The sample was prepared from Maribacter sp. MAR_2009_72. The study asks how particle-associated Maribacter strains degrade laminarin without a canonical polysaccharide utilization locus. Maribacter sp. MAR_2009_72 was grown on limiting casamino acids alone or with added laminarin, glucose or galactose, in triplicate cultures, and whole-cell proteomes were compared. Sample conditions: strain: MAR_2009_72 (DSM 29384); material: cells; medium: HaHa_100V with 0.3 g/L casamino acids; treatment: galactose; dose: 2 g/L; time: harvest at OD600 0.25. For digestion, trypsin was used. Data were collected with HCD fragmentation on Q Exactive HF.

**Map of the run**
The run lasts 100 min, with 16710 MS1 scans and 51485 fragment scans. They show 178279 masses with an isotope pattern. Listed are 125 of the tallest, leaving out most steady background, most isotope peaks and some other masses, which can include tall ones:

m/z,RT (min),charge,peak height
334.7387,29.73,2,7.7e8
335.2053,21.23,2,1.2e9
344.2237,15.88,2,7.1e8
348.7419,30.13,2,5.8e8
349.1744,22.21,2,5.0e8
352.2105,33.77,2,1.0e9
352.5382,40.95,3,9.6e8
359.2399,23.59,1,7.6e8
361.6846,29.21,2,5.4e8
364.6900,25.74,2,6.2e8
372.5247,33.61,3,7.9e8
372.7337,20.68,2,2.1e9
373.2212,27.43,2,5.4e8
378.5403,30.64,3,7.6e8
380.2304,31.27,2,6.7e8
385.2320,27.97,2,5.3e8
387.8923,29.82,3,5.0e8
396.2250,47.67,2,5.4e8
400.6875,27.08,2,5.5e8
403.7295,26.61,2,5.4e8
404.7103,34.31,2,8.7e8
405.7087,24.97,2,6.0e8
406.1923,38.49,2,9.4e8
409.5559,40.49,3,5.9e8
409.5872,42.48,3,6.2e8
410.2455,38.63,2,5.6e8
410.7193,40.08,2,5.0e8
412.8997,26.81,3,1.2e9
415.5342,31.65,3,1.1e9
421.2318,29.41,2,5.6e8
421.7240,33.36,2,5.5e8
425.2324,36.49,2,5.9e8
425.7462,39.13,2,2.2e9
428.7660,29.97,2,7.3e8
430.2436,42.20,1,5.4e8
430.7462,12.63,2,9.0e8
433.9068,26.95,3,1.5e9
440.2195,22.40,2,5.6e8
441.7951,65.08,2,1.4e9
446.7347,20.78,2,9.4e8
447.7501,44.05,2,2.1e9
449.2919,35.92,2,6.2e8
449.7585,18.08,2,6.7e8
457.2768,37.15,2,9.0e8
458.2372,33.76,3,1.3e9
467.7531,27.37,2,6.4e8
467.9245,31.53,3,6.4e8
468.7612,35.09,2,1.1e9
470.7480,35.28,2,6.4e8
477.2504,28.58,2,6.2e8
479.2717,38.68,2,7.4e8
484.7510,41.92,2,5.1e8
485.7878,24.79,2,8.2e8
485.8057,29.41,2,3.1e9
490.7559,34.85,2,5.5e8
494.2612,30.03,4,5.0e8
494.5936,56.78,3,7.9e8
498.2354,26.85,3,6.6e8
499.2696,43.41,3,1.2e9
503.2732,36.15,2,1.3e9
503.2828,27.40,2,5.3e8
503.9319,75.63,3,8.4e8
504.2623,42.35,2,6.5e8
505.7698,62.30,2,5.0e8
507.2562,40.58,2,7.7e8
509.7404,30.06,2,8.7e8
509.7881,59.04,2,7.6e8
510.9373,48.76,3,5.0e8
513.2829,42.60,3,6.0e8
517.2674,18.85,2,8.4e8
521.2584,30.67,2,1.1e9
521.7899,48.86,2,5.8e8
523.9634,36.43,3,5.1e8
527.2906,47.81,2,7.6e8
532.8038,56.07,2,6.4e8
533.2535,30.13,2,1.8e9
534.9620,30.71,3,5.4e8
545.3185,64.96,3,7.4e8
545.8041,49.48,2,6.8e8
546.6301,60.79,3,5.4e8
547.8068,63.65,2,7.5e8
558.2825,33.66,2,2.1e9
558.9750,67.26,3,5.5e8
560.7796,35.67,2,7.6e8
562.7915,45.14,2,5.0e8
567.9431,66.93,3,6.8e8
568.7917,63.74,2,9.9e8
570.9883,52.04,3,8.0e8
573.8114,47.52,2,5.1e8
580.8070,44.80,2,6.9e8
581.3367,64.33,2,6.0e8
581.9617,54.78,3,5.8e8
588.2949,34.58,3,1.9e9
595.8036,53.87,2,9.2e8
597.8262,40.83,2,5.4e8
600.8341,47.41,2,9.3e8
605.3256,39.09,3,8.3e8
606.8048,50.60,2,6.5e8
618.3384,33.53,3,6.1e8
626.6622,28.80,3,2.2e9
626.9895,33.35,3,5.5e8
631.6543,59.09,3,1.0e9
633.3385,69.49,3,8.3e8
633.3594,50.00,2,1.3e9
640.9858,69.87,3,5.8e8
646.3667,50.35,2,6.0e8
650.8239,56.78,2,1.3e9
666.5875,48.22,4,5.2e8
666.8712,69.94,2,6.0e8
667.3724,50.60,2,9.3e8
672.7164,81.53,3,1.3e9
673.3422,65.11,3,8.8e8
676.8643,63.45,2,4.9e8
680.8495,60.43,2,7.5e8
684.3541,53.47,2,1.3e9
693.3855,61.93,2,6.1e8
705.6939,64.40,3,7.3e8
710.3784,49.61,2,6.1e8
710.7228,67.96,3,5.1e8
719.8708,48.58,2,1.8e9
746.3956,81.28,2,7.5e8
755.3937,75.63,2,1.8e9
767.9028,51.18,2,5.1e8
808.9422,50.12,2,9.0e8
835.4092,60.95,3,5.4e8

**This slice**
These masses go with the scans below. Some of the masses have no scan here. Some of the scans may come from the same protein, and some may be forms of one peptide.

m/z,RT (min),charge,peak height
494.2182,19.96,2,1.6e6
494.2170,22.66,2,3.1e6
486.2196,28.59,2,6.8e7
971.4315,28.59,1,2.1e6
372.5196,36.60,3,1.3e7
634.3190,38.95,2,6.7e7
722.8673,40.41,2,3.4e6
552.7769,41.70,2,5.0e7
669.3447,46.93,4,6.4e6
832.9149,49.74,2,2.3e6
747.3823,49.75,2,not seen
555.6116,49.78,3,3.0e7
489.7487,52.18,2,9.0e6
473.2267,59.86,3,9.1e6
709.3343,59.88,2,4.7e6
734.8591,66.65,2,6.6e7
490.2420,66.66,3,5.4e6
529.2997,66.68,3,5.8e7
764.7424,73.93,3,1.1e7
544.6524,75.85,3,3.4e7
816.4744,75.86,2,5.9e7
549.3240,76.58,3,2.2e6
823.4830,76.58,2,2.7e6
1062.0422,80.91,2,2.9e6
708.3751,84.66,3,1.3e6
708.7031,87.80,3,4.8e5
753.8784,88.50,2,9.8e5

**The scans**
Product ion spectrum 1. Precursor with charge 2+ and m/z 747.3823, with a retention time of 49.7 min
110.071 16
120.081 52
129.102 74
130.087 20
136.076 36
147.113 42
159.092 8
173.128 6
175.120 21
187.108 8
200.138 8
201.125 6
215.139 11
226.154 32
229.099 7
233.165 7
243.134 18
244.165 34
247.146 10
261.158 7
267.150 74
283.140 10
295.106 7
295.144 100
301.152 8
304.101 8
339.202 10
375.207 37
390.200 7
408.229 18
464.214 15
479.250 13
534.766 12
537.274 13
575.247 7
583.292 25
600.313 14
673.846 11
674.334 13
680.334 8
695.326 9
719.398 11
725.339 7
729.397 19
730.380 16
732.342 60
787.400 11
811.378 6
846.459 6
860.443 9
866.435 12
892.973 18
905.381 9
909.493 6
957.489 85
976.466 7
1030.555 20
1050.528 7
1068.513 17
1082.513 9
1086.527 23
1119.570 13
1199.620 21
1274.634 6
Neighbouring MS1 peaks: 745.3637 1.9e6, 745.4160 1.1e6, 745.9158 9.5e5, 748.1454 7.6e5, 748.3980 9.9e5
Identified fragments: 147.113 -> y1 +K, 375.207 -> y3 +PM, 732.342 -> y6 +PME, 860.443 -> y7 +K, 957.489 -> y8 +P, 479.250 -> y8^2+, 1086.527 -> y9 +E, 1199.620 -> y10 +I, 600.313 -> y10^2+, 673.846 -> y11^2+ +F, 295.144 -> b2 +FF, 408.229 -> b3 +I, 537.274 -> b4 +E, 1119.570 -> b9, 674.334 -> b11^2+ +PM, 129.102 -> y1-H2O, 130.087 -> y1-NH3, 1068.513 -> y9-H2O, 534.766 -> y9-H2O^2+, 267.150 -> a2, 215.139 -> int. IE-CO, 226.154 -> int. PK, 229.099 -> int. PM, 233.165 -> int. FI-CO, 243.134 -> int. IE, 261.158 -> int. FI, 390.200 -> int. FIE, 583.292 -> int. PKPME, 120.081 -> Imm-F
Assignment: FFIEPKPMEPMK
Confidence in the match: 0.99

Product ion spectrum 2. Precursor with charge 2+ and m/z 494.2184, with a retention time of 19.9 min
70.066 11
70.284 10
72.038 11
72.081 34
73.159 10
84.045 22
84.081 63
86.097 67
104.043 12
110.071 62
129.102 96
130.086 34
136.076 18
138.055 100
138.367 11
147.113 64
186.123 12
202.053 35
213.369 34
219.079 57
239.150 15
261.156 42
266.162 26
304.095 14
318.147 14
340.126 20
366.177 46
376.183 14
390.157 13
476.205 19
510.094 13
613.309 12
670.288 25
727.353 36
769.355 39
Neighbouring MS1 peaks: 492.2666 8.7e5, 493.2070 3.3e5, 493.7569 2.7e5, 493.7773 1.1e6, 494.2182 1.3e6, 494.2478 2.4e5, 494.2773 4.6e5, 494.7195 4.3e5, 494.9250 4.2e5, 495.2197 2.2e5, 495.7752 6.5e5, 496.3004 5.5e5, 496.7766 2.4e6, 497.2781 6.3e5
Identified fragments: 147.113 -> y1 +K, 261.156 -> y2 +N, 376.183 -> y3 +D, 670.288 -> y5 +MY, 769.355 -> y6 +V, 219.079 -> b2 +AM[+15.9949], 318.147 -> b3 +V, 129.102 -> y1-H2O, 130.086 -> y1-NH3, 72.081 -> Imm-V, 84.081 -> Imm-K-NH3, 136.076 -> Imm-Y
Assignment: AM[+15.9949]VMYDNK
Confidence in the match: 0.99

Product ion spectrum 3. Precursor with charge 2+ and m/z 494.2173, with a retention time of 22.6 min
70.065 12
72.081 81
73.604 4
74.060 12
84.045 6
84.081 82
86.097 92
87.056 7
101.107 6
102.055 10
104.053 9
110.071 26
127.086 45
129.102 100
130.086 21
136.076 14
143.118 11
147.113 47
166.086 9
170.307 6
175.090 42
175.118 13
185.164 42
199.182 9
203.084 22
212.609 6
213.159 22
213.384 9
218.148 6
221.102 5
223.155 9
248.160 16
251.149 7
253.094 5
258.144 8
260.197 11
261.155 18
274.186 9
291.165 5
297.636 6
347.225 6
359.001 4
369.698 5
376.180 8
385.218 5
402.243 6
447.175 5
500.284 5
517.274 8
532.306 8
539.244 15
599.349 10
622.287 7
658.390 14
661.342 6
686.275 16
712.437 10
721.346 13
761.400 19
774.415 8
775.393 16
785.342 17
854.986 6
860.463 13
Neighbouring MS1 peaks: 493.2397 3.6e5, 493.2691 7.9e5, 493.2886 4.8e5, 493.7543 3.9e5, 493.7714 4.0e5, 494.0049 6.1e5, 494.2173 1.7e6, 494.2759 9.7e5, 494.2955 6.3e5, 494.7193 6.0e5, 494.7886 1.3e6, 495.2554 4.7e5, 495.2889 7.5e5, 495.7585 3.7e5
Same precursor as scan 2, but 3 min later. A modification may sit on another residue here, which would move the fragments between the two sites. Recurring here: scan 2's y1, y2 and y3.
Identified fragments: 147.113 -> y1 +K, 261.155 -> y2 +N, 376.180 -> y3 +D, 539.244 -> y4 +Y, 686.275 -> y5 +M[+15.9949], 785.342 -> y6 +V, 203.084 -> b2 +AM, 129.102 -> y1-H2O, 130.086 -> y1-NH3, 721.346 -> y6-CH4SO, 175.090 -> a2, 72.081 -> Imm-V, 84.081 -> Imm-K-NH3, 87.056 -> Imm-N, 101.107 -> Imm-K, 104.053 -> Imm-M, 136.076 -> Imm-Y
Assignment: AMVM[+15.9949]YDNK
Confidence in the match: 0.99

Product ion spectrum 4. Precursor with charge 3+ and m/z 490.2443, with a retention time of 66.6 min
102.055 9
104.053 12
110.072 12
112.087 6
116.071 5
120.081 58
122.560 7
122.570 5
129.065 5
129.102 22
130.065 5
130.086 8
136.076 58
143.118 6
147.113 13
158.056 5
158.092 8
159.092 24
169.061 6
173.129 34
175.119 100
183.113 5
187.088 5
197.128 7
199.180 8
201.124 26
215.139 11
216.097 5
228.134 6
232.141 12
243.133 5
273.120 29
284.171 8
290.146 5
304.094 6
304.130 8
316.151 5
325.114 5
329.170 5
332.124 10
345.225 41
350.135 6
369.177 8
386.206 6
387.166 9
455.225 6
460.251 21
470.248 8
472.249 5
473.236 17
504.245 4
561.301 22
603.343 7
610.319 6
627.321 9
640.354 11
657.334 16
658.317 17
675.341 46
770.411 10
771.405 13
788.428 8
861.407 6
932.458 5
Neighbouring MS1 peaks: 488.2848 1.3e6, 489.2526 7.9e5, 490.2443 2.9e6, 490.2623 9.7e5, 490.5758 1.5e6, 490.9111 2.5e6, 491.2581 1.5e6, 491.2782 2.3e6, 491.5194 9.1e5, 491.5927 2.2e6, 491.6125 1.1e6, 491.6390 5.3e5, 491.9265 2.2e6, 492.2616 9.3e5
Identified fragments: 175.119 -> y1 +R, 232.141 -> y2 +G, 345.225 -> y3 +L, 460.251 -> y4 +D, 561.301 -> y5 +T, 675.341 -> y6 +N, 788.428 -> y7 +L, 350.135 -> b3 +EGY, 158.092 -> y1-NH3, 657.334 -> y6-H2O, 658.317 -> y6-NH3, 329.170 -> y6-H2O^2+, 770.411 -> y7-H2O, 771.405 -> y7-NH3, 386.206 -> y7-NH3^2+, 169.061 -> b2-H2O, 332.124 -> b3-H2O, 102.055 -> a1, 173.129 -> int. SL-CO, 183.113 -> int. SL-H2O, 201.124 -> int. SL, 216.097 -> int. NT, 228.134 -> int. LN, 104.053 -> Imm-M, 112.087 -> Imm-R-NH3, 136.076 -> Imm-Y
Assignment: EGYMSLLNTDLGR
Confidence in the match: 0.90

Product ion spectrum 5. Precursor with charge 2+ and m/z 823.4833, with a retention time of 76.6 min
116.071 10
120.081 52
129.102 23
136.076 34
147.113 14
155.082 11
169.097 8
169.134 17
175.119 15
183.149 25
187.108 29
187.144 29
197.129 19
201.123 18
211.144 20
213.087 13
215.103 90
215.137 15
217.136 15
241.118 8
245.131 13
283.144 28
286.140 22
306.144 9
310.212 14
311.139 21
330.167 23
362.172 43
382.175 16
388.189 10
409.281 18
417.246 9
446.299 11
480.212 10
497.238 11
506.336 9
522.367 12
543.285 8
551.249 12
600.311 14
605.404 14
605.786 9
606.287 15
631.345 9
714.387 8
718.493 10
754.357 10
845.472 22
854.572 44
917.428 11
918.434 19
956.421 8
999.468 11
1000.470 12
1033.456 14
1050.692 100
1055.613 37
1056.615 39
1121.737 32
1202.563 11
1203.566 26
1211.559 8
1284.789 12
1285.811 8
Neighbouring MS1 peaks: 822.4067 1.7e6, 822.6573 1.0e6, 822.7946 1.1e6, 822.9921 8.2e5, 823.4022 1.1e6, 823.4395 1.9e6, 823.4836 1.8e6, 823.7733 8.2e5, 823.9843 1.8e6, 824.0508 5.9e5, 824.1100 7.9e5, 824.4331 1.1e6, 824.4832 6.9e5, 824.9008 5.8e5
Identified fragments: 147.113 -> y1 +K, 446.299 -> y4 +LSV, 854.572 -> y8, 1050.692 -> y10 +PV, 1121.737 -> y11 +A, 1284.789 -> y12 +Y, 215.103 -> b2 +AE[+14.0157], 362.172 -> b3 +F, 129.102 -> y1-H2O, 187.108 -> a2, 310.212 -> int. PVL, 382.175 -> int. FYA, 409.281 -> int. VPVL, 506.336 -> int. PVPVL, 522.367 -> int. PVLVL, 605.404 -> int. PVPVLV, 120.081 -> Imm-F, 136.076 -> Imm-Y
Assignment: AE[+14.0157]FYAPVPVLVLSVK
Confidence in the match: 0.90

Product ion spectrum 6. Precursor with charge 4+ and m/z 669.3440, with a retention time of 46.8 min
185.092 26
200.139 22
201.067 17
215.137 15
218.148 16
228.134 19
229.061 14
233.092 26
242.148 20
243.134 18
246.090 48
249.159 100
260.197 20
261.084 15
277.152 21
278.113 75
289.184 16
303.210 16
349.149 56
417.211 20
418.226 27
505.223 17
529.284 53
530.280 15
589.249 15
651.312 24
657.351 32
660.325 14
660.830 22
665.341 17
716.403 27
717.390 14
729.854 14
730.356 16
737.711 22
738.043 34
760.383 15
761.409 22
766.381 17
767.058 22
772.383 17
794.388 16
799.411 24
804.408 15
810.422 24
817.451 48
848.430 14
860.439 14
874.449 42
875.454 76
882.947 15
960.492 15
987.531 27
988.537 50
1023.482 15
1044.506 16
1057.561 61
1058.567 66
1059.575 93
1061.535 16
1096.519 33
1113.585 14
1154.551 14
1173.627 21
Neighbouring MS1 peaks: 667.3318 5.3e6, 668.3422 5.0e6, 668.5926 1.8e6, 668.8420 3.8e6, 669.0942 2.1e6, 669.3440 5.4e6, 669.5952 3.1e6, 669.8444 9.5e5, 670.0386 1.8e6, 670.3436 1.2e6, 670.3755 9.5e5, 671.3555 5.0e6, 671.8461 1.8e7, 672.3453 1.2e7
Identified fragments: 218.148 -> y2 +AK, 289.184 -> y3 +A, 1113.585 -> y10, 882.947 -> y16^2+, 246.090 -> b2 +MN, 730.356 -> b13^2+, 200.139 -> y2-H2O, 874.449 -> y16-NH3^2+, 229.061 -> b2-NH3, 772.383 -> b14-NH3^2+
Assignment: MNIEVNHATLAQHTFQHELAVAAK picked at isotope +1
Confidence in the match: 0.45
Could also be: MNIEVNHATLAQHTFQHEIAVAAK picked at isotope +1 (0.05)
I/L variants: identical fragment masses.

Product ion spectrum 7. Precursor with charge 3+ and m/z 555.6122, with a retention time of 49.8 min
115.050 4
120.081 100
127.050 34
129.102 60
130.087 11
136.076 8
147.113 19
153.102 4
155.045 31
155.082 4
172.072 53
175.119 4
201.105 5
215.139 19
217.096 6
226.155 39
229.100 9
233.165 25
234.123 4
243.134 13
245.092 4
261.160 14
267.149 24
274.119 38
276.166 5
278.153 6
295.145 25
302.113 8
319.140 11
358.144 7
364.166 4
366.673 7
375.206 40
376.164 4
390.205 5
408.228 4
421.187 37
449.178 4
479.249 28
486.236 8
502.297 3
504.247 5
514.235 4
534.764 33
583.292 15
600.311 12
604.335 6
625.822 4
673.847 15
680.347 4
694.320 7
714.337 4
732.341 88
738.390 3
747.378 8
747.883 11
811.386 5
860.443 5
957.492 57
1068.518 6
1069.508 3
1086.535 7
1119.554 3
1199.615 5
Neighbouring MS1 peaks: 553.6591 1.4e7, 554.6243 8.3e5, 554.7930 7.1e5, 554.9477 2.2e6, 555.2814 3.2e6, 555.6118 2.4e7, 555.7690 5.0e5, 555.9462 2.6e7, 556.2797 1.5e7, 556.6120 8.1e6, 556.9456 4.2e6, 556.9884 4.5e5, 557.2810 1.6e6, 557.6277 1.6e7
Compared with scan 1, this peptide measures about 171.06 Da heavier. The peaks in common include scan 1's y6, y7, y8, y8^2+, y9, y10, y10^2+ and y11^2+.
Identified fragments: 147.113 -> y1 +K, 278.153 -> y2 +M, 375.206 -> y3 +P, 504.247 -> y4 +E, 732.341 -> y6 +PM, 366.673 -> y6^2+, 860.443 -> y7 +K, 957.492 -> y8 +P, 479.249 -> y8^2+, 1086.535 -> y9 +E, 1199.615 -> y10 +I, 600.311 -> y10^2+, 673.847 -> y11^2+ +F, 747.378 -> y12^2+ +F, 172.072 -> b2 +GN, 319.140 -> b3 +F, 129.102 -> y1-H2O, 130.087 -> y1-NH3, 486.236 -> y4-H2O, 714.337 -> y6-H2O, 1068.518 -> y9-H2O, 1069.508 -> y9-NH3, 534.764 -> y9-H2O^2+, 155.045 -> b2-NH3, 302.113 -> b3-NH3, 449.178 -> b4-NH3, 201.105 -> int. PM-CO, 215.139 -> int. IE-CO, 226.155 -> int. PK, 229.100 -> int. PM, 233.165 -> int. FI-CO, 243.134 -> int. IE, 261.160 -> int. FI, 267.149 -> int. FF-CO, 295.145 -> int. FF, 358.144 -> int. PME, 390.205 -> int. FIE, 408.228 -> int. FFI, 583.292 -> int. PKPME, 680.347 -> int. PKPMEP, 120.081 -> Imm-F, 747.883 -> y12^2+ isotope
Assignment: GNFFIEPKPMEPMK
Confidence in the match: 0.99

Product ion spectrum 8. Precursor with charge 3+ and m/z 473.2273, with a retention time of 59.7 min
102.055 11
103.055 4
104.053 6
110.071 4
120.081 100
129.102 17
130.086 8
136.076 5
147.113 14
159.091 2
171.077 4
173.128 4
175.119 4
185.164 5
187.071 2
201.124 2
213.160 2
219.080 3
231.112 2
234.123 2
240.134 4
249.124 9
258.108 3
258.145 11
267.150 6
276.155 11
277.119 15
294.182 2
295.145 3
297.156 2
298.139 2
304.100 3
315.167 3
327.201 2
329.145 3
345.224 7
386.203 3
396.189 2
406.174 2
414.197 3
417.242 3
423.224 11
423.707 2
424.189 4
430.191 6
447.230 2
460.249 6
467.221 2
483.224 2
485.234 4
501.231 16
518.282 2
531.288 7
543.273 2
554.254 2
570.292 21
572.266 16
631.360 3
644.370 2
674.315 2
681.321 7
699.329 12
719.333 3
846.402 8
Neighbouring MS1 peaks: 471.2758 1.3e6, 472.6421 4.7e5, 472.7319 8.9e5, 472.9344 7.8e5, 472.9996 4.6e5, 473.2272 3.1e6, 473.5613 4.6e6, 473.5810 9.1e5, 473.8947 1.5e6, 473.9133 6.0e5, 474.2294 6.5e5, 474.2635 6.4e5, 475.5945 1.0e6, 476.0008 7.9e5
Identified fragments: 147.113 -> y1 +K, 276.155 -> y2 +E, 423.224 -> y3 +F, 570.292 -> y4 +F, 699.329 -> y5 +E, 846.402 -> y6 +F, 423.707 -> y6^2+, 315.167 -> b3 +DKA, 430.191 -> b4 +D, 501.231 -> b5 +A, 572.266 -> b6 +A, 719.333 -> b7 +F, 129.102 -> y1-H2O, 130.086 -> y1-NH3, 258.145 -> y2-H2O, 681.321 -> y5-H2O, 297.156 -> b3-H2O, 298.139 -> b3-NH3, 483.224 -> b5-H2O, 554.254 -> b6-H2O, 467.221 -> prec-H2O^3+, 187.071 -> int. AD, 249.124 -> int. FE-CO, 258.108 -> int. ADA, 267.150 -> int. FF-CO, 277.119 -> int. FE, 295.145 -> int. FF, 329.145 -> int. ADAA, 386.203 -> int. KADA, 406.174 -> int. FEF-H2O, 424.189 -> int. FEF, 102.055 -> Imm-E, 120.081 -> Imm-F
Assignment: DKADAAFEFFEK
Confidence in the match: 0.99

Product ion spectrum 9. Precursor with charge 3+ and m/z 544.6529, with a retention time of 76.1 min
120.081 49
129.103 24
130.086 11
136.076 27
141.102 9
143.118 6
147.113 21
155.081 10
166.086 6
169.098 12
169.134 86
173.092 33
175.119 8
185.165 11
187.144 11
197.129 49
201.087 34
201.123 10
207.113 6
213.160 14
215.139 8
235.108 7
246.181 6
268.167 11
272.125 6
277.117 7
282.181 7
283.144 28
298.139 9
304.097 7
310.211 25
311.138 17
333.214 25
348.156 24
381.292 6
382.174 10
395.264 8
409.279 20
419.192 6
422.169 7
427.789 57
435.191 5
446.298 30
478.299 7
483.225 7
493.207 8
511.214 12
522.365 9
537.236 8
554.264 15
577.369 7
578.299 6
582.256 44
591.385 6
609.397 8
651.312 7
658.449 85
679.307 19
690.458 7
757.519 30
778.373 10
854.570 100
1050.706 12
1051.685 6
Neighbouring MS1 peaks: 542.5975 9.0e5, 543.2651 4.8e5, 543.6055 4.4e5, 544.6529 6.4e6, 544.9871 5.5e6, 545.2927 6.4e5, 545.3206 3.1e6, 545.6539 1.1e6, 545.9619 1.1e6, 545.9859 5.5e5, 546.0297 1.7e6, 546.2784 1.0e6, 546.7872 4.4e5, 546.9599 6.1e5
Relative to scan 5, this peptide measures about 14.02 Da lighter. Shared peaks include that scan's y1, y4 and y8. Shifted by that mass: that scan's b2 to 201.087, b3 to 348.156.
Identified fragments: 147.113 -> y1 +K, 246.181 -> y2 +V, 333.214 -> y3 +S, 446.298 -> y4 +L, 658.449 -> y6 +LV, 757.519 -> y7 +V, 854.570 -> y8 +P, 427.789 -> y8^2+, 201.087 -> b2 +AE, 348.156 -> b3 +F, 511.214 -> b4 +Y, 582.256 -> b5 +A, 679.307 -> b6 +P, 778.373 -> b7 +V, 129.103 -> y1-H2O, 130.086 -> y1-NH3, 215.139 -> y4-NH3^2+, 493.207 -> b4-H2O, 173.092 -> a2, 483.225 -> a4, 554.264 -> a5, 651.312 -> a6, 141.102 -> int. AP-CO, 169.098 -> int. AP, 169.134 -> int. PV-CO, 185.165 -> int. VL-CO, 197.129 -> int. PV, 201.123 -> int. LS, 207.113 -> int. YA-CO, 213.160 -> int. VL, 235.108 -> int. YA, 268.167 -> int. APV, 277.117 -> int. EF, 283.144 -> int. FY-CO, 310.211 -> int. PVL, 311.138 -> int. FY, 382.174 -> int. FYA, 409.279 -> int. VPVL, 522.365 -> int. PVLVL, 609.397 -> int. PVLVLS, 120.081 -> Imm-F, 136.076 -> Imm-Y
Assignment: AEFYAPVPVLVLSVK
Confidence in the match: 0.99

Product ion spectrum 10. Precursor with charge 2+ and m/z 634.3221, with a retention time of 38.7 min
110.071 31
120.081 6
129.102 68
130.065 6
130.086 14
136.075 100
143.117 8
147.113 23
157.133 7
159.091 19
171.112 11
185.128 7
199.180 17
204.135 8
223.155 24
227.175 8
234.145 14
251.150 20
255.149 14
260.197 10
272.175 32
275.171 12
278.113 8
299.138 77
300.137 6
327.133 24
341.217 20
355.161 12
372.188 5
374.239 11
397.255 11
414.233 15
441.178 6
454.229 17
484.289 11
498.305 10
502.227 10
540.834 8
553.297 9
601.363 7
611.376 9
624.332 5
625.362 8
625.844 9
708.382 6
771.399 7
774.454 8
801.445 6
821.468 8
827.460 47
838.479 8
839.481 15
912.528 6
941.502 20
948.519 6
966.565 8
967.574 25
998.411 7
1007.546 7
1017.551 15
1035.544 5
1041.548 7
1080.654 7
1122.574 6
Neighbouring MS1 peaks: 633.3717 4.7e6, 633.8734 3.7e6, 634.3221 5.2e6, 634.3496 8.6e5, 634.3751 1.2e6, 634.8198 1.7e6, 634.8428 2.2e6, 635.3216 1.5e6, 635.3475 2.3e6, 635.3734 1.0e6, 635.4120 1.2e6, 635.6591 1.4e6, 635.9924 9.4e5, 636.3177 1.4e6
Identified fragments: 147.113 -> y1 +K, 204.135 -> y2 +G, 275.171 -> y3 +A, 374.239 -> y4 +V, 601.363 -> y6 +QV, 827.460 -> y8 +PE, 414.233 -> y8^2+, 941.502 -> y9 +N, 327.133 -> b2 +YY, 441.178 -> b3 +N, 129.102 -> y1-H2O, 130.086 -> y1-NH3, 299.138 -> a2, 355.161 -> int. PEQ, 454.229 -> int. PEQV, 553.297 -> int. PEQVV, 624.332 -> int. PEQVVA, 136.075 -> Imm-Y
Assignment: YYNPEQVVAGK
Confidence in the match: 0.99

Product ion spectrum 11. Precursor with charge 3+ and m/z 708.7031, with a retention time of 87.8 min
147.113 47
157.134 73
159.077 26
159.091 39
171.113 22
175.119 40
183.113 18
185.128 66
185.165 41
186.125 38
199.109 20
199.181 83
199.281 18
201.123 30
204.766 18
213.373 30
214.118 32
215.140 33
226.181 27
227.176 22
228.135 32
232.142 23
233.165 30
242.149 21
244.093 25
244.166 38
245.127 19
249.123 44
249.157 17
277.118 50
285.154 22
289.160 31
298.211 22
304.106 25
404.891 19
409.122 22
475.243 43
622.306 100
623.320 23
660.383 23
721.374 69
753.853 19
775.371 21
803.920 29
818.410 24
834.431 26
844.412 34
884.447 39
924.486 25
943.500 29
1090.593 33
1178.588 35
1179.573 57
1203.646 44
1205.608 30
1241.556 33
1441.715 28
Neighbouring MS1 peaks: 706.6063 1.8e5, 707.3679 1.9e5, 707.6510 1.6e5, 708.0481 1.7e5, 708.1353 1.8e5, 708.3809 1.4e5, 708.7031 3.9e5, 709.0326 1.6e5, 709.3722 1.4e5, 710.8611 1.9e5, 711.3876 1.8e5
Identified fragments: 175.119 -> y1 +R, 232.142 -> y2 +G, 289.160 -> y3 +G, 475.243 -> y4 +W, 622.306 -> y5 +F, 721.374 -> y6 +V, 884.447 -> y7 +Y, 1241.556 -> y11, 185.128 -> b2 +LA, 298.211 -> b3 +L, 157.134 -> a2, 228.135 -> int. LGG, 242.149 -> int. ALG, 244.093 -> int. GGE, 159.091 -> Imm-W
Assignment: LALDATIALGGENYVFWGGR picked at isotope +1
Confidence in the match: 0.98

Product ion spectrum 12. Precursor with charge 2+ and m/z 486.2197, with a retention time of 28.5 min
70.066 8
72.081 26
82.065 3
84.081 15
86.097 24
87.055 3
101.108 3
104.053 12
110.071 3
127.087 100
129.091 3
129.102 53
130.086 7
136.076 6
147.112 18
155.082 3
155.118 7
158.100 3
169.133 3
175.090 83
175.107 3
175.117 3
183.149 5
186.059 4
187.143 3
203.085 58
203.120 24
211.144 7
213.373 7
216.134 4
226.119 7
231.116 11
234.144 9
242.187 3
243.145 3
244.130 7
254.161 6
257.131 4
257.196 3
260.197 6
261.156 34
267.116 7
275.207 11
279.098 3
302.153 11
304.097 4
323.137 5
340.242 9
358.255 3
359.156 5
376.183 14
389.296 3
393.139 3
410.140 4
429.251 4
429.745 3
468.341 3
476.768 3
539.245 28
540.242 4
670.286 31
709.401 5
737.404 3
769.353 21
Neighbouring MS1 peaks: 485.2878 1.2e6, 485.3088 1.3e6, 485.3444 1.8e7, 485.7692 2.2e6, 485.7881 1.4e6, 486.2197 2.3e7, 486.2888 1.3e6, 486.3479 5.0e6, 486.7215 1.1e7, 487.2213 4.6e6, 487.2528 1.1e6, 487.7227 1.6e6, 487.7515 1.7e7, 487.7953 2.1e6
Compared with scan 3, this peptide measures about 16.00 Da lighter. The peaks in common include scan 3's b2, y1, y2, y3 and y4. Moved by the same mass: that scan's y5 to 670.286, y6 to 769.353.
Identified fragments: 147.112 -> y1 +K, 261.156 -> y2 +N, 376.183 -> y3 +D, 539.245 -> y4 +Y, 670.286 -> y5 +M, 769.353 -> y6 +V, 203.085 -> b2 +AM, 302.153 -> b3 +V, 129.102 -> y1-H2O, 130.086 -> y1-NH3, 243.145 -> y2-H2O, 244.130 -> y2-NH3, 359.156 -> y3-NH3, 175.090 -> a2, 203.120 -> int. MV-CO, 231.116 -> int. MV, 279.098 -> int. YD, 393.139 -> int. YDN, 410.140 -> int. MYD, 72.081 -> Imm-V, 84.081 -> Imm-K-NH3, 87.055 -> Imm-N, 101.108 -> Imm-K, 104.053 -> Imm-M, 136.076 -> Imm-Y
Assignment: AMVMYDNK
Confidence in the match: 0.99

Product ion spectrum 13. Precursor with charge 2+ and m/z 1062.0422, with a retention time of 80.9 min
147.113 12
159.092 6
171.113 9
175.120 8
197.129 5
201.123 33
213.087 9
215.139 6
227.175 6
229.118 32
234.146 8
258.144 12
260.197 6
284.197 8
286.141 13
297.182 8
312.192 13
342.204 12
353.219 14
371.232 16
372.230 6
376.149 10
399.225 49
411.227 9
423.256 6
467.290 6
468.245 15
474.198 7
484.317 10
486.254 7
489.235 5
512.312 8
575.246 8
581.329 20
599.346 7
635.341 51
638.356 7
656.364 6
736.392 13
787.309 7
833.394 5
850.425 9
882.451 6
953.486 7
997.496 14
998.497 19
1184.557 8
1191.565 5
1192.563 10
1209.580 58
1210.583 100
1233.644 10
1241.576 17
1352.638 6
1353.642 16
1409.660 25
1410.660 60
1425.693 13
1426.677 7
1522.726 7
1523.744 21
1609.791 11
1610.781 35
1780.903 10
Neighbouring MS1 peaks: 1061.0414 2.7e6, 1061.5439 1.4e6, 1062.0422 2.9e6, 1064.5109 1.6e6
Identified fragments: 175.120 -> y1 +R, 998.497 -> y8, 1184.557 -> y10 +GE, 1241.576 -> y11 +G, 1425.693 -> y13 +AL, 159.092 -> Imm-W
Assignment: LALDATIALGGENYVFWGGR
Confidence in the match: 0.90

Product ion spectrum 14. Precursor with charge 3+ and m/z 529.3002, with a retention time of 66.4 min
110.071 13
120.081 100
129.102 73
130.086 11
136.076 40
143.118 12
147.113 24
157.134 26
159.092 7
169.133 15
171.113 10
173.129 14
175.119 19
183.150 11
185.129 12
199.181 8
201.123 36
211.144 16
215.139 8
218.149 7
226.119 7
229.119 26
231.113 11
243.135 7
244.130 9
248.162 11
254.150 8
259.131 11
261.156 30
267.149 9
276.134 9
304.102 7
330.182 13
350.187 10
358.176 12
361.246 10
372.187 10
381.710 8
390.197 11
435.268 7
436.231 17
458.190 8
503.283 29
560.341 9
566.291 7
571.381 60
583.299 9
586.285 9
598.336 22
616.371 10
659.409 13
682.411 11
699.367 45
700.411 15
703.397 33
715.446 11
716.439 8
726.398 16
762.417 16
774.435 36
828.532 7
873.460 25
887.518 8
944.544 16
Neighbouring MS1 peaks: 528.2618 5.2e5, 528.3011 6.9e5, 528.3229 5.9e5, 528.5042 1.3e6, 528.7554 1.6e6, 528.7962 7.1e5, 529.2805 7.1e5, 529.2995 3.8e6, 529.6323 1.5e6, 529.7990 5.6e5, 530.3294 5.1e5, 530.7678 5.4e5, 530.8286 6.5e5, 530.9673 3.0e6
Identified fragments: 147.113 -> y1 +K, 261.156 -> y2 +N, 390.197 -> y3 +E, 503.283 -> y4 +L, 616.371 -> y5 +L, 703.397 -> y6 +S, 774.435 -> y7 +A, 887.518 -> y8 +I, 699.367 -> b6, 350.187 -> b6^2+, 129.102 -> y1-H2O, 130.086 -> y1-NH3, 244.130 -> y2-NH3, 372.187 -> y3-H2O, 458.190 -> int. DIND
Assignment: IKDINDIASLLENK
Confidence in the match: 0.99

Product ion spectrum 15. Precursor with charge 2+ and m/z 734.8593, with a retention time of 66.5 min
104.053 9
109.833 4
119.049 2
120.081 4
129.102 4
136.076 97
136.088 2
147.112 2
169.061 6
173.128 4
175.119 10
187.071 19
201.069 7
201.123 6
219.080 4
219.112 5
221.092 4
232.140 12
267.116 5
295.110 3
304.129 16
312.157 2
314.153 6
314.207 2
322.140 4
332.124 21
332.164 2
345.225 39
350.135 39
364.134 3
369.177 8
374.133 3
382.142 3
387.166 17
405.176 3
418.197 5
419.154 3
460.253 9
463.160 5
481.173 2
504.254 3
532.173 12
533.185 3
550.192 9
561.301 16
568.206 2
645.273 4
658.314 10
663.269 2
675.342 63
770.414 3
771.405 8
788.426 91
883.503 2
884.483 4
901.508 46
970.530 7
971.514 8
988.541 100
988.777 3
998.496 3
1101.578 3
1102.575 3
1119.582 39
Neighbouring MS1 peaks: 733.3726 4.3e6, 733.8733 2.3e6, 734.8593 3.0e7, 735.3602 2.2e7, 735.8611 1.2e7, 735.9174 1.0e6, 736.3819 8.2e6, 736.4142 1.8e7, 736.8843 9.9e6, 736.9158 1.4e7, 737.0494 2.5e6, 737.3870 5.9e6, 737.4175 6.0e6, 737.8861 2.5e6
Same neutral mass as scan 4, in a different charge state and at about the same time. Shared peaks include that scan's b3, y1, y2, y3, y4, y5, y6 and y7.
Identified fragments: 175.119 -> y1 +R, 232.140 -> y2 +G, 345.225 -> y3 +L, 460.253 -> y4 +D, 561.301 -> y5 +T, 675.342 -> y6 +N, 788.426 -> y7 +L, 901.508 -> y8 +L, 988.541 -> y9 +S, 1119.582 -> y10 +M, 187.071 -> b2 +EG, 350.135 -> b3 +Y, 481.173 -> b4 +M, 568.206 -> b5 +S, 658.314 -> y6-NH3, 770.414 -> y7-H2O, 771.405 -> y7-NH3, 883.503 -> y8-H2O, 884.483 -> y8-NH3, 970.530 -> y9-H2O, 971.514 -> y9-NH3, 1101.578 -> y10-H2O, 169.061 -> b2-H2O, 332.124 -> b3-H2O, 463.160 -> b4-H2O, 550.192 -> b5-H2O, 322.140 -> a3, 173.128 -> int. SL-CO, 201.069 -> int. MS-H2O, 201.123 -> int. SL, 219.080 -> int. MS, 221.092 -> int. GY, 267.116 -> int. YM-CO, 295.110 -> int. YM, 314.153 -> int. MSL-H2O, 314.207 -> int. SLL, 332.164 -> int. MSL, 364.134 -> int. YMS-H2O, 382.142 -> int. YMS, 104.053 -> Imm-M, 136.076 -> Imm-Y, 1102.575 -> y10-H2O isotope
Assignment: EGYMSLLNTDLGR
Confidence in the match: 0.99

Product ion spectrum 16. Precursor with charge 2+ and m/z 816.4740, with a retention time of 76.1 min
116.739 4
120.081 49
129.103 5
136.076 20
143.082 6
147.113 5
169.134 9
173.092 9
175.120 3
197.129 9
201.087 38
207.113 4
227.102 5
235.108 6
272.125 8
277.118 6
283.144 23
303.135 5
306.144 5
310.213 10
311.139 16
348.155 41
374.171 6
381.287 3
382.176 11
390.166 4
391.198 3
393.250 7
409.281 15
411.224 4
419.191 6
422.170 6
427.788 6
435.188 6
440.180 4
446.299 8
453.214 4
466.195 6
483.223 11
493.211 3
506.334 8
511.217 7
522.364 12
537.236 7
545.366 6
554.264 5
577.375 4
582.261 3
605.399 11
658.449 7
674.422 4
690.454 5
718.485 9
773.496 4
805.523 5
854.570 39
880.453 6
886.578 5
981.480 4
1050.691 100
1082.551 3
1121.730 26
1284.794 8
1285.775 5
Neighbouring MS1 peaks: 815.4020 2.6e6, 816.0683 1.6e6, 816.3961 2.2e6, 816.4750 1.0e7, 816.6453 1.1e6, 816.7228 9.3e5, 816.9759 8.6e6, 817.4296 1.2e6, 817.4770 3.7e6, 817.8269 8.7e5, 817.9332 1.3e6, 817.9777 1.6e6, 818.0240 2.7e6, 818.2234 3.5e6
Same neutral mass as scan 9, in a different charge state and at about the same time. Shared peaks include that scan's b3, b4, b5, y1, y4, y6, y8 and y8^2+.
Identified fragments: 147.113 -> y1 +K, 446.299 -> y4 +LSV, 545.366 -> y5 +V, 658.449 -> y6 +L, 854.570 -> y8 +PV, 427.788 -> y8^2+, 1050.691 -> y10 +PV, 1121.730 -> y11 +A, 1284.794 -> y12 +Y, 201.087 -> b2 +AE, 348.155 -> b3 +F, 511.217 -> b4 +Y, 582.261 -> b5 +A, 129.103 -> y1-H2O, 493.211 -> b4-H2O, 173.092 -> a2, 483.223 -> a4, 554.264 -> a5, 169.134 -> int. PV-CO, 197.129 -> int. PV, 207.113 -> int. YA-CO, 235.108 -> int. YA, 277.118 -> int. EF, 283.144 -> int. FY-CO, 310.213 -> int. PVL, 311.139 -> int. FY, 382.176 -> int. FYA, 393.250 -> int. PVPV, 409.281 -> int. VPVL, 422.170 -> int. EFY-H2O, 440.180 -> int. EFY, 506.334 -> int. PVPVL, 522.364 -> int. PVLVL, 605.399 -> int. PVPVLV, 120.081 -> Imm-F, 136.076 -> Imm-Y
Assignment: AEFYAPVPVLVLSVK
Confidence in the match: 0.99

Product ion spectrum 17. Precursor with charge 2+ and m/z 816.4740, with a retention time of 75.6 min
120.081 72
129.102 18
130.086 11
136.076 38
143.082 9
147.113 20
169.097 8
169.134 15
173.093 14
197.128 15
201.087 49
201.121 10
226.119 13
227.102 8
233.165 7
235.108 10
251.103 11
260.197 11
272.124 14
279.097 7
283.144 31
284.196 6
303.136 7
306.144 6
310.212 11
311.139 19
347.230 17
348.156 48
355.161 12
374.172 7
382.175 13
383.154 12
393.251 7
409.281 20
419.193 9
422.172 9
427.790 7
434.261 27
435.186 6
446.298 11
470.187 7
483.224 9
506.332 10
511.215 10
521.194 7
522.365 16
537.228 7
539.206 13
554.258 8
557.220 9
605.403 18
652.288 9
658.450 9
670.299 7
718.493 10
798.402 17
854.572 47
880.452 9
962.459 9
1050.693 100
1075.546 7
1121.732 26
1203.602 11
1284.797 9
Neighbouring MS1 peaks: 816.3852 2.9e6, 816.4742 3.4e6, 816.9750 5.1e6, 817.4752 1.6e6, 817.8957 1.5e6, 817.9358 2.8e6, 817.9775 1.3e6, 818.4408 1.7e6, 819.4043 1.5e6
Same precursor as scan 16. Shared peaks include that scan's y1, y4, y6, y8, y8^2+, y10, y11 and y12.
Identified fragments: 147.113 -> y1 +K, 446.298 -> y4 +LSV, 658.450 -> y6 +LV, 854.572 -> y8 +PV, 427.790 -> y8^2+, 1050.693 -> y10 +PV, 1121.732 -> y11 +A, 1284.797 -> y12 +Y, 201.087 -> b2 +AE, 348.156 -> b3 +F, 511.215 -> b4 +Y, 129.102 -> y1-H2O, 130.086 -> y1-NH3, 173.093 -> a2, 483.224 -> a4, 169.097 -> int. AP, 169.134 -> int. PV-CO, 197.128 -> int. PV, 235.108 -> int. YA, 283.144 -> int. FY-CO, 310.212 -> int. PVL, 311.139 -> int. FY, 382.175 -> int. FYA, 393.251 -> int. PVPV, 409.281 -> int. VPVL, 506.332 -> int. PVPVL, 522.365 -> int. PVLVL, 605.403 -> int. PVPVLV, 120.081 -> Imm-F, 136.076 -> Imm-Y
Assignment: AEFYAPVPVLVLSVK
Confidence in the match: 0.99
Looks chimeric with: GIIFGALDENSIAWK, charge 2, m/z 817.43; its peaks: 284.196 -> b3, 962.459 -> y8, 1075.546 -> y9, 1203.602 -> y11

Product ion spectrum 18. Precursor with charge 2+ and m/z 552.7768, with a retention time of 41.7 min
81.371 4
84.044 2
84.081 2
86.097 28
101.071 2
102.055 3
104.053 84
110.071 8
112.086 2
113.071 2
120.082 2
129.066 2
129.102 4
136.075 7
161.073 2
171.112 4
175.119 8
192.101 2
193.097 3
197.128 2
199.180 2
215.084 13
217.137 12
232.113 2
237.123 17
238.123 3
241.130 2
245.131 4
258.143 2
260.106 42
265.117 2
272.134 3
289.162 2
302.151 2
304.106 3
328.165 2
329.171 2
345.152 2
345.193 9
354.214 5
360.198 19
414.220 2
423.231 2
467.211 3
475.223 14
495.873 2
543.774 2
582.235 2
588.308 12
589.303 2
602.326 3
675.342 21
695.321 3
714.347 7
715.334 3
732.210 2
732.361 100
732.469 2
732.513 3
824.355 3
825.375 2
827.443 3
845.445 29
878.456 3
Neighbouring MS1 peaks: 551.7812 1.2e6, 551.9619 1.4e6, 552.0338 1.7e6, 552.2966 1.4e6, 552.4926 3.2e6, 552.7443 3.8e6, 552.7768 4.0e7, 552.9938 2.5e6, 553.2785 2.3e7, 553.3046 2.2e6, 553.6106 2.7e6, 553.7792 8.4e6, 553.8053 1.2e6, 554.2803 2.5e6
Identified fragments: 175.119 -> y1 +R, 289.162 -> y2 +N, 360.198 -> y3 +A, 475.223 -> y4 +D, 588.308 -> y5 +L, 675.342 -> y6 +S, 732.361 -> y7 +G, 845.445 -> y8 +L, 423.231 -> y8^2+, 129.066 -> b2 +AG, 260.106 -> b3 +M, 272.134 -> y2-NH3, 329.171 -> y6-H2O^2+, 714.347 -> y7-H2O, 715.334 -> y7-NH3, 827.443 -> y8-H2O, 414.220 -> y8-H2O^2+, 101.071 -> a2, 232.113 -> a3, 543.774 -> prec-H2O^2+, 171.112 -> int. LG, 217.137 -> int. ML-CO, 245.131 -> int. ML, 258.143 -> int. LGS, 302.151 -> int. GML, 86.097 -> Imm-L/I, 104.053 -> Imm-M, 112.086 -> Imm-R-NH3
Assignment: AGMLGSLDANR
Confidence in the match: 0.99

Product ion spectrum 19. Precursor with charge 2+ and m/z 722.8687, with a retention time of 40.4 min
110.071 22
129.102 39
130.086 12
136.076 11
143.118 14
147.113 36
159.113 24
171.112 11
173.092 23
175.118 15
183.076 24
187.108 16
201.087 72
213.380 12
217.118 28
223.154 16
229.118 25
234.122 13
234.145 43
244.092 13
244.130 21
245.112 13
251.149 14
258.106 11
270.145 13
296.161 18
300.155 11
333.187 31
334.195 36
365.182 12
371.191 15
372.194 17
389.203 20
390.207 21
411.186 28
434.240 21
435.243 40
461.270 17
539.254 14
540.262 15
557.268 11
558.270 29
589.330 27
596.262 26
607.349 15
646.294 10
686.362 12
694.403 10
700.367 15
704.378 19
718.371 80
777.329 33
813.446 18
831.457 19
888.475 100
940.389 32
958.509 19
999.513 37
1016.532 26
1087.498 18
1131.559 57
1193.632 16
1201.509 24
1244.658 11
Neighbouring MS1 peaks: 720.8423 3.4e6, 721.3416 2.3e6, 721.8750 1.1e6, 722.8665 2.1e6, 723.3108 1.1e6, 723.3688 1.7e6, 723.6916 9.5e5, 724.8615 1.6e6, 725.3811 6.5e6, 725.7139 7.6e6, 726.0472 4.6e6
Identified fragments: 147.113 -> y1 +K, 234.145 -> y2 +S, 461.270 -> y4 +QV, 589.330 -> y5 +Q, 718.371 -> y6 +E, 831.457 -> y7 +I, 888.475 -> y8 +G, 1016.532 -> y9 +Q, 1131.559 -> y10 +D, 1244.658 -> y11 +L, 201.087 -> b2 +EA, 129.102 -> y1-H2O, 130.086 -> y1-NH3, 217.118 -> y2-NH3, 700.367 -> y6-H2O, 813.446 -> y7-H2O, 999.513 -> y9-NH3, 183.076 -> b2-H2O, 296.161 -> b3-H2O, 411.186 -> b4-H2O, 596.262 -> b6-H2O, 173.092 -> a2, 143.118 -> int. GI-CO, 159.113 -> int. VS-CO, 171.112 -> int. GI, 187.108 -> int. VS, 229.118 -> int. LD, 244.092 -> int. DQ, 258.106 -> int. EQ, 300.155 -> int. ALD, 371.191 -> int. IEQ
Assignment: EALDQGIEQQVSK
Confidence in the match: 0.99

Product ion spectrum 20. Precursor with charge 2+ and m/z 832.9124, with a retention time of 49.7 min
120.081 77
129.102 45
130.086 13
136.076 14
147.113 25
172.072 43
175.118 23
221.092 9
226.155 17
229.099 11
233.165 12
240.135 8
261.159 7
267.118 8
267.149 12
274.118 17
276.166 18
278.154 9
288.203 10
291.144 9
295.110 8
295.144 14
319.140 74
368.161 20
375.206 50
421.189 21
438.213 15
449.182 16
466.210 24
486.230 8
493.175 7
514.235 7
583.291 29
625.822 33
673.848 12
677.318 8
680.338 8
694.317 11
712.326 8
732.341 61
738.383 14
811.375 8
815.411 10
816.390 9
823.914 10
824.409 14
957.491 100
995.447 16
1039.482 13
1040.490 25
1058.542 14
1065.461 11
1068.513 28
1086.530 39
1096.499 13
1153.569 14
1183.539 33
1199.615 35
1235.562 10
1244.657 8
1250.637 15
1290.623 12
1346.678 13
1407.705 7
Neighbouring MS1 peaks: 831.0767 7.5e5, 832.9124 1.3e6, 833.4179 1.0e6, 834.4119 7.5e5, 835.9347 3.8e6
Same neutral mass as scan 7, in a different charge state and at about the same time. Shared peaks include that scan's y1, y2, y3, y6, y8, y9, y10 and y11^2+.
Identified fragments: 147.113 -> y1 +K, 278.154 -> y2 +M, 375.206 -> y3 +P, 732.341 -> y6 +PME, 957.491 -> y8 +PK, 1086.530 -> y9 +E, 1199.615 -> y10 +I, 1346.678 -> y11 +F, 673.848 -> y11^2+, 172.072 -> b2 +GN, 319.140 -> b3 +F, 466.210 -> b4 +F, 1290.623 -> b11, 129.102 -> y1-H2O, 130.086 -> y1-NH3, 1068.513 -> y9-H2O, 738.383 -> y12-H2O^2+, 449.182 -> b4-NH3, 291.144 -> a3, 438.213 -> a4, 823.914 -> prec-H2O^2+, 824.409 -> prec-NH3^2+, 226.155 -> int. PK, 229.099 -> int. PM, 233.165 -> int. FI-CO, 261.159 -> int. FI, 267.149 -> int. FF-CO, 295.144 -> int. FF, 583.291 -> int. PKPME, 120.081 -> Imm-F
Assignment: GNFFIEPKPMEPMK
Confidence in the match: 0.99
Looks chimeric with: YGFISTGNFNESTAR, charge 2, m/z 832.39; its peaks: 175.118 -> y1, 221.092 -> b2, 368.161 -> b3, 677.318 -> y6, 1096.499 -> y10, 1183.539 -> y11

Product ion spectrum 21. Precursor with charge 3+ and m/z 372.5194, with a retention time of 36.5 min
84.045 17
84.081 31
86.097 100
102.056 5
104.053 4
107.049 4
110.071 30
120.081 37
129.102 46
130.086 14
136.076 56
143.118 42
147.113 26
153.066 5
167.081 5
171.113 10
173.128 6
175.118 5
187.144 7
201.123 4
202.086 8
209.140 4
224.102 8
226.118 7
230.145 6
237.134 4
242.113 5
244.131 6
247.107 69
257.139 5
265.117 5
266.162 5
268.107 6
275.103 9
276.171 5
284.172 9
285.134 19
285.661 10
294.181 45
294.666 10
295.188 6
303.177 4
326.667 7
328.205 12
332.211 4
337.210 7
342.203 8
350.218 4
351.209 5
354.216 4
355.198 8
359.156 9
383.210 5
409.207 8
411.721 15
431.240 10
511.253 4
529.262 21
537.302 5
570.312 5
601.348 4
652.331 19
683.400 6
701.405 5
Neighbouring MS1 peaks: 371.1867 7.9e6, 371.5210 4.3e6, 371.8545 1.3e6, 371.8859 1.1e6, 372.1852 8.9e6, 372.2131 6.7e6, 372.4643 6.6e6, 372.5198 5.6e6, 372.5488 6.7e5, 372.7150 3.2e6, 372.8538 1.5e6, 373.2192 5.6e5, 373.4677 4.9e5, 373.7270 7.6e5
Identified fragments: 147.113 -> y1 +K, 294.181 -> y2 +F, 409.207 -> y3 +D, 537.302 -> y4 +K, 652.331 -> y5 +D, 326.667 -> y5^2+, 383.210 -> y6^2+ +L, 411.721 -> y7^2+ +G, 129.102 -> y1-H2O, 130.086 -> y1-NH3, 276.171 -> y2-H2O, 275.103 -> b2-H2O, 102.056 -> a1, 265.117 -> a2, 143.118 -> int. GL-CO, 171.113 -> int. GL, 244.131 -> int. DK, 359.156 -> int. DKD, 84.045 -> Imm-E-H2O, 84.081 -> Imm-K-NH3, 86.097 -> Imm-L/I, 120.081 -> Imm-F, 136.076 -> Imm-Y
Assignment: EYGLDKDFK picked at isotope +1
Confidence in the match: 0.99

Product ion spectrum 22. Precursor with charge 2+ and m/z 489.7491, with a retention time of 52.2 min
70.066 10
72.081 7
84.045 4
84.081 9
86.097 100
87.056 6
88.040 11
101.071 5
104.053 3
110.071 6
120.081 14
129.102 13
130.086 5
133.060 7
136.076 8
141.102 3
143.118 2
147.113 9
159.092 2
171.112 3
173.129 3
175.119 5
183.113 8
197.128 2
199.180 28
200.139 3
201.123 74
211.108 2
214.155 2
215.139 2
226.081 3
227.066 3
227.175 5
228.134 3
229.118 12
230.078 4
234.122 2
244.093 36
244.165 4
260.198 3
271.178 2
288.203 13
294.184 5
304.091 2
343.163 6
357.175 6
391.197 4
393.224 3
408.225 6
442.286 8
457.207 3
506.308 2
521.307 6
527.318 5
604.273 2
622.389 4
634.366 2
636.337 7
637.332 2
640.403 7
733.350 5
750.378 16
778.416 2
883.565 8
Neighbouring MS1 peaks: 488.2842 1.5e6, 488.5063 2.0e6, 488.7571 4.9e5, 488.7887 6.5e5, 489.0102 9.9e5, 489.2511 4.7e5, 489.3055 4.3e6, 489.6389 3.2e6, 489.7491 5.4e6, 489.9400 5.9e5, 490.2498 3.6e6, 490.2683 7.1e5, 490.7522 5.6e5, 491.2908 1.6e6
Identified fragments: 147.113 -> y1 +K, 294.184 -> y2 +F, 408.225 -> y3 +N, 521.307 -> y4 +L, 636.337 -> y5 +D, 750.378 -> y6 +N, 229.118 -> b2 +DL, 343.163 -> b3 +N, 129.102 -> y1-H2O, 130.086 -> y1-NH3, 391.197 -> y3-NH3, 733.350 -> y6-NH3, 211.108 -> b2-H2O, 88.040 -> a1, 201.123 -> a2, 200.139 -> int. LN-CO, 228.134 -> int. LN, 230.078 -> int. ND, 457.207 -> int. NDLN, 84.081 -> Imm-K-NH3, 86.097 -> Imm-L/I, 87.056 -> Imm-N, 120.081 -> Imm-F
Assignment: DLNDLNFK
Confidence in the match: 0.99

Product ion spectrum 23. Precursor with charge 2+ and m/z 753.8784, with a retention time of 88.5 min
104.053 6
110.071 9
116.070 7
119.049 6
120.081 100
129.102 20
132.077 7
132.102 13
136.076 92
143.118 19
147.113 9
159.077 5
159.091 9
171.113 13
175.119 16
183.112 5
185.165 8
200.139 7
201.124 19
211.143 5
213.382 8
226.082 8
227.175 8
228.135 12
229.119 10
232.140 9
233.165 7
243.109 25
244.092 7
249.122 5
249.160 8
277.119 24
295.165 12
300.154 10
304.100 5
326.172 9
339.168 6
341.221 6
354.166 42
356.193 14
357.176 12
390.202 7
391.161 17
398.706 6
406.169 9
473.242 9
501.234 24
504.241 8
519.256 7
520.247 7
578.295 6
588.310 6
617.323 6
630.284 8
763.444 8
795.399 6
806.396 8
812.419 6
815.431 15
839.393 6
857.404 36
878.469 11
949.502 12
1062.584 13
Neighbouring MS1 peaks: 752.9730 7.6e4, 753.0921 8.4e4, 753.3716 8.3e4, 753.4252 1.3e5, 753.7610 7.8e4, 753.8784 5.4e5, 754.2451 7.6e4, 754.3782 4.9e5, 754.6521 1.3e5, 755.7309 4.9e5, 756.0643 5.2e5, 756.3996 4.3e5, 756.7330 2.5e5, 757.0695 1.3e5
Identified fragments: 132.102 -> y1 +I, 295.165 -> y2 +Y, 354.166 -> b3 +[-17.0265]-QEL, 501.234 -> b4 +F, 630.284 -> b5 +E, 857.404 -> b7 +NI, 519.256 -> y4-H2O, 520.247 -> y4-NH3, 839.393 -> b7-H2O, 326.172 -> a3, 473.242 -> a4, 200.139 -> int. NI-CO, 226.082 -> int. EN-H2O, 227.175 -> int. II, 228.135 -> int. NI, 243.109 -> int. NQ, 244.092 -> int. EN, 249.122 -> int. FE-CO, 277.119 -> int. FE, 339.168 -> int. ENI-H2O, 341.221 -> int. NII, 356.193 -> int. INQ, 357.176 -> int. ENI, 390.202 -> int. ELF, 391.161 -> int. FEN, 406.169 -> int. NQY, 120.081 -> Imm-F, 136.076 -> Imm-Y
Assignment: [-17.0265]-QELFENIINQYI
Confidence in the match: 0.99

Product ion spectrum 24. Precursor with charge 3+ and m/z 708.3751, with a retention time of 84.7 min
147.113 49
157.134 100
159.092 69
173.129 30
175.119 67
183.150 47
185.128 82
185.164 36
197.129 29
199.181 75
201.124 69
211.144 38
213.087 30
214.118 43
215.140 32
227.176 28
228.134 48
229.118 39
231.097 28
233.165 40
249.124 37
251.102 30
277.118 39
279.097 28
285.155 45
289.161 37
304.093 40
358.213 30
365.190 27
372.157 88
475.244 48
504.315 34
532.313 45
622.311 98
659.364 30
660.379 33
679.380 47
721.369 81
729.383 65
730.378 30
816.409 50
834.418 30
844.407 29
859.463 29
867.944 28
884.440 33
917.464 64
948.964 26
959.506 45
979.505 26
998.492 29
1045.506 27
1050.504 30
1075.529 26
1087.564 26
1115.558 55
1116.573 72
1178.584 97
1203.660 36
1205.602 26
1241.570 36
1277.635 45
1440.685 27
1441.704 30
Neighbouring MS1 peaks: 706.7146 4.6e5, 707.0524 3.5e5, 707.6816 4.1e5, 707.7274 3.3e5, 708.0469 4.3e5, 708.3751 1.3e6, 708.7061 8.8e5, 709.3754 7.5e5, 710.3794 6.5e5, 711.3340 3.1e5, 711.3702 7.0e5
The same neutral mass as scan 13, at another charge, but 4 min later. The peaks in common include scan 13's y1, y8 and y11.
Identified fragments: 175.119 -> y1 +R, 289.161 -> y3 +GG, 475.244 -> y4 +W, 622.311 -> y5 +F, 884.440 -> y7 +YV, 998.492 -> y8 +N, 1241.570 -> y11 +GGE, 185.128 -> b2 +LA, 157.134 -> a2, 228.134 -> int. LGG, 159.092 -> Imm-W
Assignment: LALDATIALGGENYVFWGGR
Confidence in the match: 0.90

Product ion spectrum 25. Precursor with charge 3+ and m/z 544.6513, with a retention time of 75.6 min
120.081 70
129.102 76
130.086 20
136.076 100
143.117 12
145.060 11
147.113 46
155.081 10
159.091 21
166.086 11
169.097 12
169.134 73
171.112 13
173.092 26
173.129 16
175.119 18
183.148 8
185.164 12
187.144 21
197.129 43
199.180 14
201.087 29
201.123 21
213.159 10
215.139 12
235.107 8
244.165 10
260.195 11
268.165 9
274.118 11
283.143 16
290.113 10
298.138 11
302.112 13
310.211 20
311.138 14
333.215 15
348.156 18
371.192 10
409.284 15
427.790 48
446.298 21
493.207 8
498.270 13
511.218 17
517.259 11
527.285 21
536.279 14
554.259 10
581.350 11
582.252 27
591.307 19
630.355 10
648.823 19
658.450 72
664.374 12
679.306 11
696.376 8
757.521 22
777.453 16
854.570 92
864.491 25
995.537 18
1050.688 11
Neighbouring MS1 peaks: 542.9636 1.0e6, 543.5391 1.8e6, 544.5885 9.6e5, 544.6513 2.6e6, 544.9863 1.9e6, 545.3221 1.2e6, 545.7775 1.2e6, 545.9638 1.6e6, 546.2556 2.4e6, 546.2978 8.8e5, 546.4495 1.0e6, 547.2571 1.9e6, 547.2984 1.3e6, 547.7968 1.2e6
Same neutral mass as scan 16, in a different charge state. The peaks in common include scan 16's b4, b5, y1, y4, y6, y8, y8^2+ and y10.
Identified fragments: 147.113 -> y1 +K, 333.215 -> y3 +SV, 446.298 -> y4 +L, 658.450 -> y6 +LV, 757.521 -> y7 +V, 854.570 -> y8 +P, 427.790 -> y8^2+, 1050.688 -> y10 +PV, 201.087 -> b2 +AE, 348.156 -> b3 +F, 511.218 -> b4 +Y, 582.252 -> b5 +A, 679.306 -> b6 +P, 129.102 -> y1-H2O, 130.086 -> y1-NH3, 215.139 -> y4-NH3^2+, 493.207 -> b4-H2O, 173.092 -> a2, 554.259 -> a5, 169.097 -> int. AP, 169.134 -> int. PV-CO, 173.129 -> int. LS-CO, 185.164 -> int. VL-CO, 197.129 -> int. PV, 201.123 -> int. LS, 213.159 -> int. VL, 235.107 -> int. YA, 268.165 -> int. APV, 283.143 -> int. FY-CO, 310.211 -> int. PVL, 311.138 -> int. FY, 409.284 -> int. VPVL, 120.081 -> Imm-F, 136.076 -> Imm-Y
Assignment: AEFYAPVPVLVLSVK
Confidence in the match: 0.99
Looks chimeric with: DGYDWMSLKDFVR, charge 3, m/z 544.59; its peaks: 175.119 -> y1, 536.279 -> y4, 664.374 -> y5, 864.491 -> y7, 995.537 -> y8

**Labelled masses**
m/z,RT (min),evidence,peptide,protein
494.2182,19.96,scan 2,AM[+15.9949]VMYDNK,-
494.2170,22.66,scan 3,AMVM[+15.9949]YDNK,-
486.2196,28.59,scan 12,AMVMYDNK,-
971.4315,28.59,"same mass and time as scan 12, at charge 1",AMVMYDNK,-
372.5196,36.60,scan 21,EYGLDKDFK picked at isotope +1,xylA
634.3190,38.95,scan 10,YYNPEQVVAGK,xylA
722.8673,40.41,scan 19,EALDQGIEQQVSK,-
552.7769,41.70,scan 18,AGMLGSLDANR,a variant or close relative of xylA
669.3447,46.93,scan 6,MNIEVNHATLAQHTFQHELAVAAK picked at isotope +1 (only a guess),"xylA, if the peptide is right"
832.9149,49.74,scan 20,GNFFIEPKPMEPMK,xylA
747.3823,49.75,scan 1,FFIEPKPMEPMK,xylA
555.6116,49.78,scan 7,GNFFIEPKPMEPMK,xylA
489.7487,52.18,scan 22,DLNDLNFK,-
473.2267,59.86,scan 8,DKADAAFEFFEK,a variant or close relative of xylA
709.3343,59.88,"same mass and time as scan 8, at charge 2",DKADAAFEFFEK,a variant or close relative of xylA
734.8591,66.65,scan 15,EGYMSLLNTDLGR,xylA
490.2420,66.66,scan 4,EGYMSLLNTDLGR,xylA
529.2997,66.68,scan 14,IKDINDIASLLENK,-
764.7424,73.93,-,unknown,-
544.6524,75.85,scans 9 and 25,AEFYAPVPVLVLSVK,-
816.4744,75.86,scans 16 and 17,AEFYAPVPVLVLSVK,-
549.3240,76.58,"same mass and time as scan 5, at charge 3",AE[+14.0157]FYAPVPVLVLSVK,-
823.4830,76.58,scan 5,AE[+14.0157]FYAPVPVLVLSVK,-
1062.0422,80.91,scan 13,LALDATIALGGENYVFWGGR,xylA
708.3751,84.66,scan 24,LALDATIALGGENYVFWGGR,xylA
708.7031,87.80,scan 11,LALDATIALGGENYVFWGGR picked at isotope +1,xylA
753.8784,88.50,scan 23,[-17.0265]-QELFENIINQYI,xylA

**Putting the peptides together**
- Scans 1, 4, 7, 8, 10, 11, 13, 15, 18, 20, 21, 23 and 24: 9 peptides of Xylose isomerase (xylA, A0ABY0U5Z1, Maribacter dokdonensis) or of its close relatives. Scan 6 may belong here too.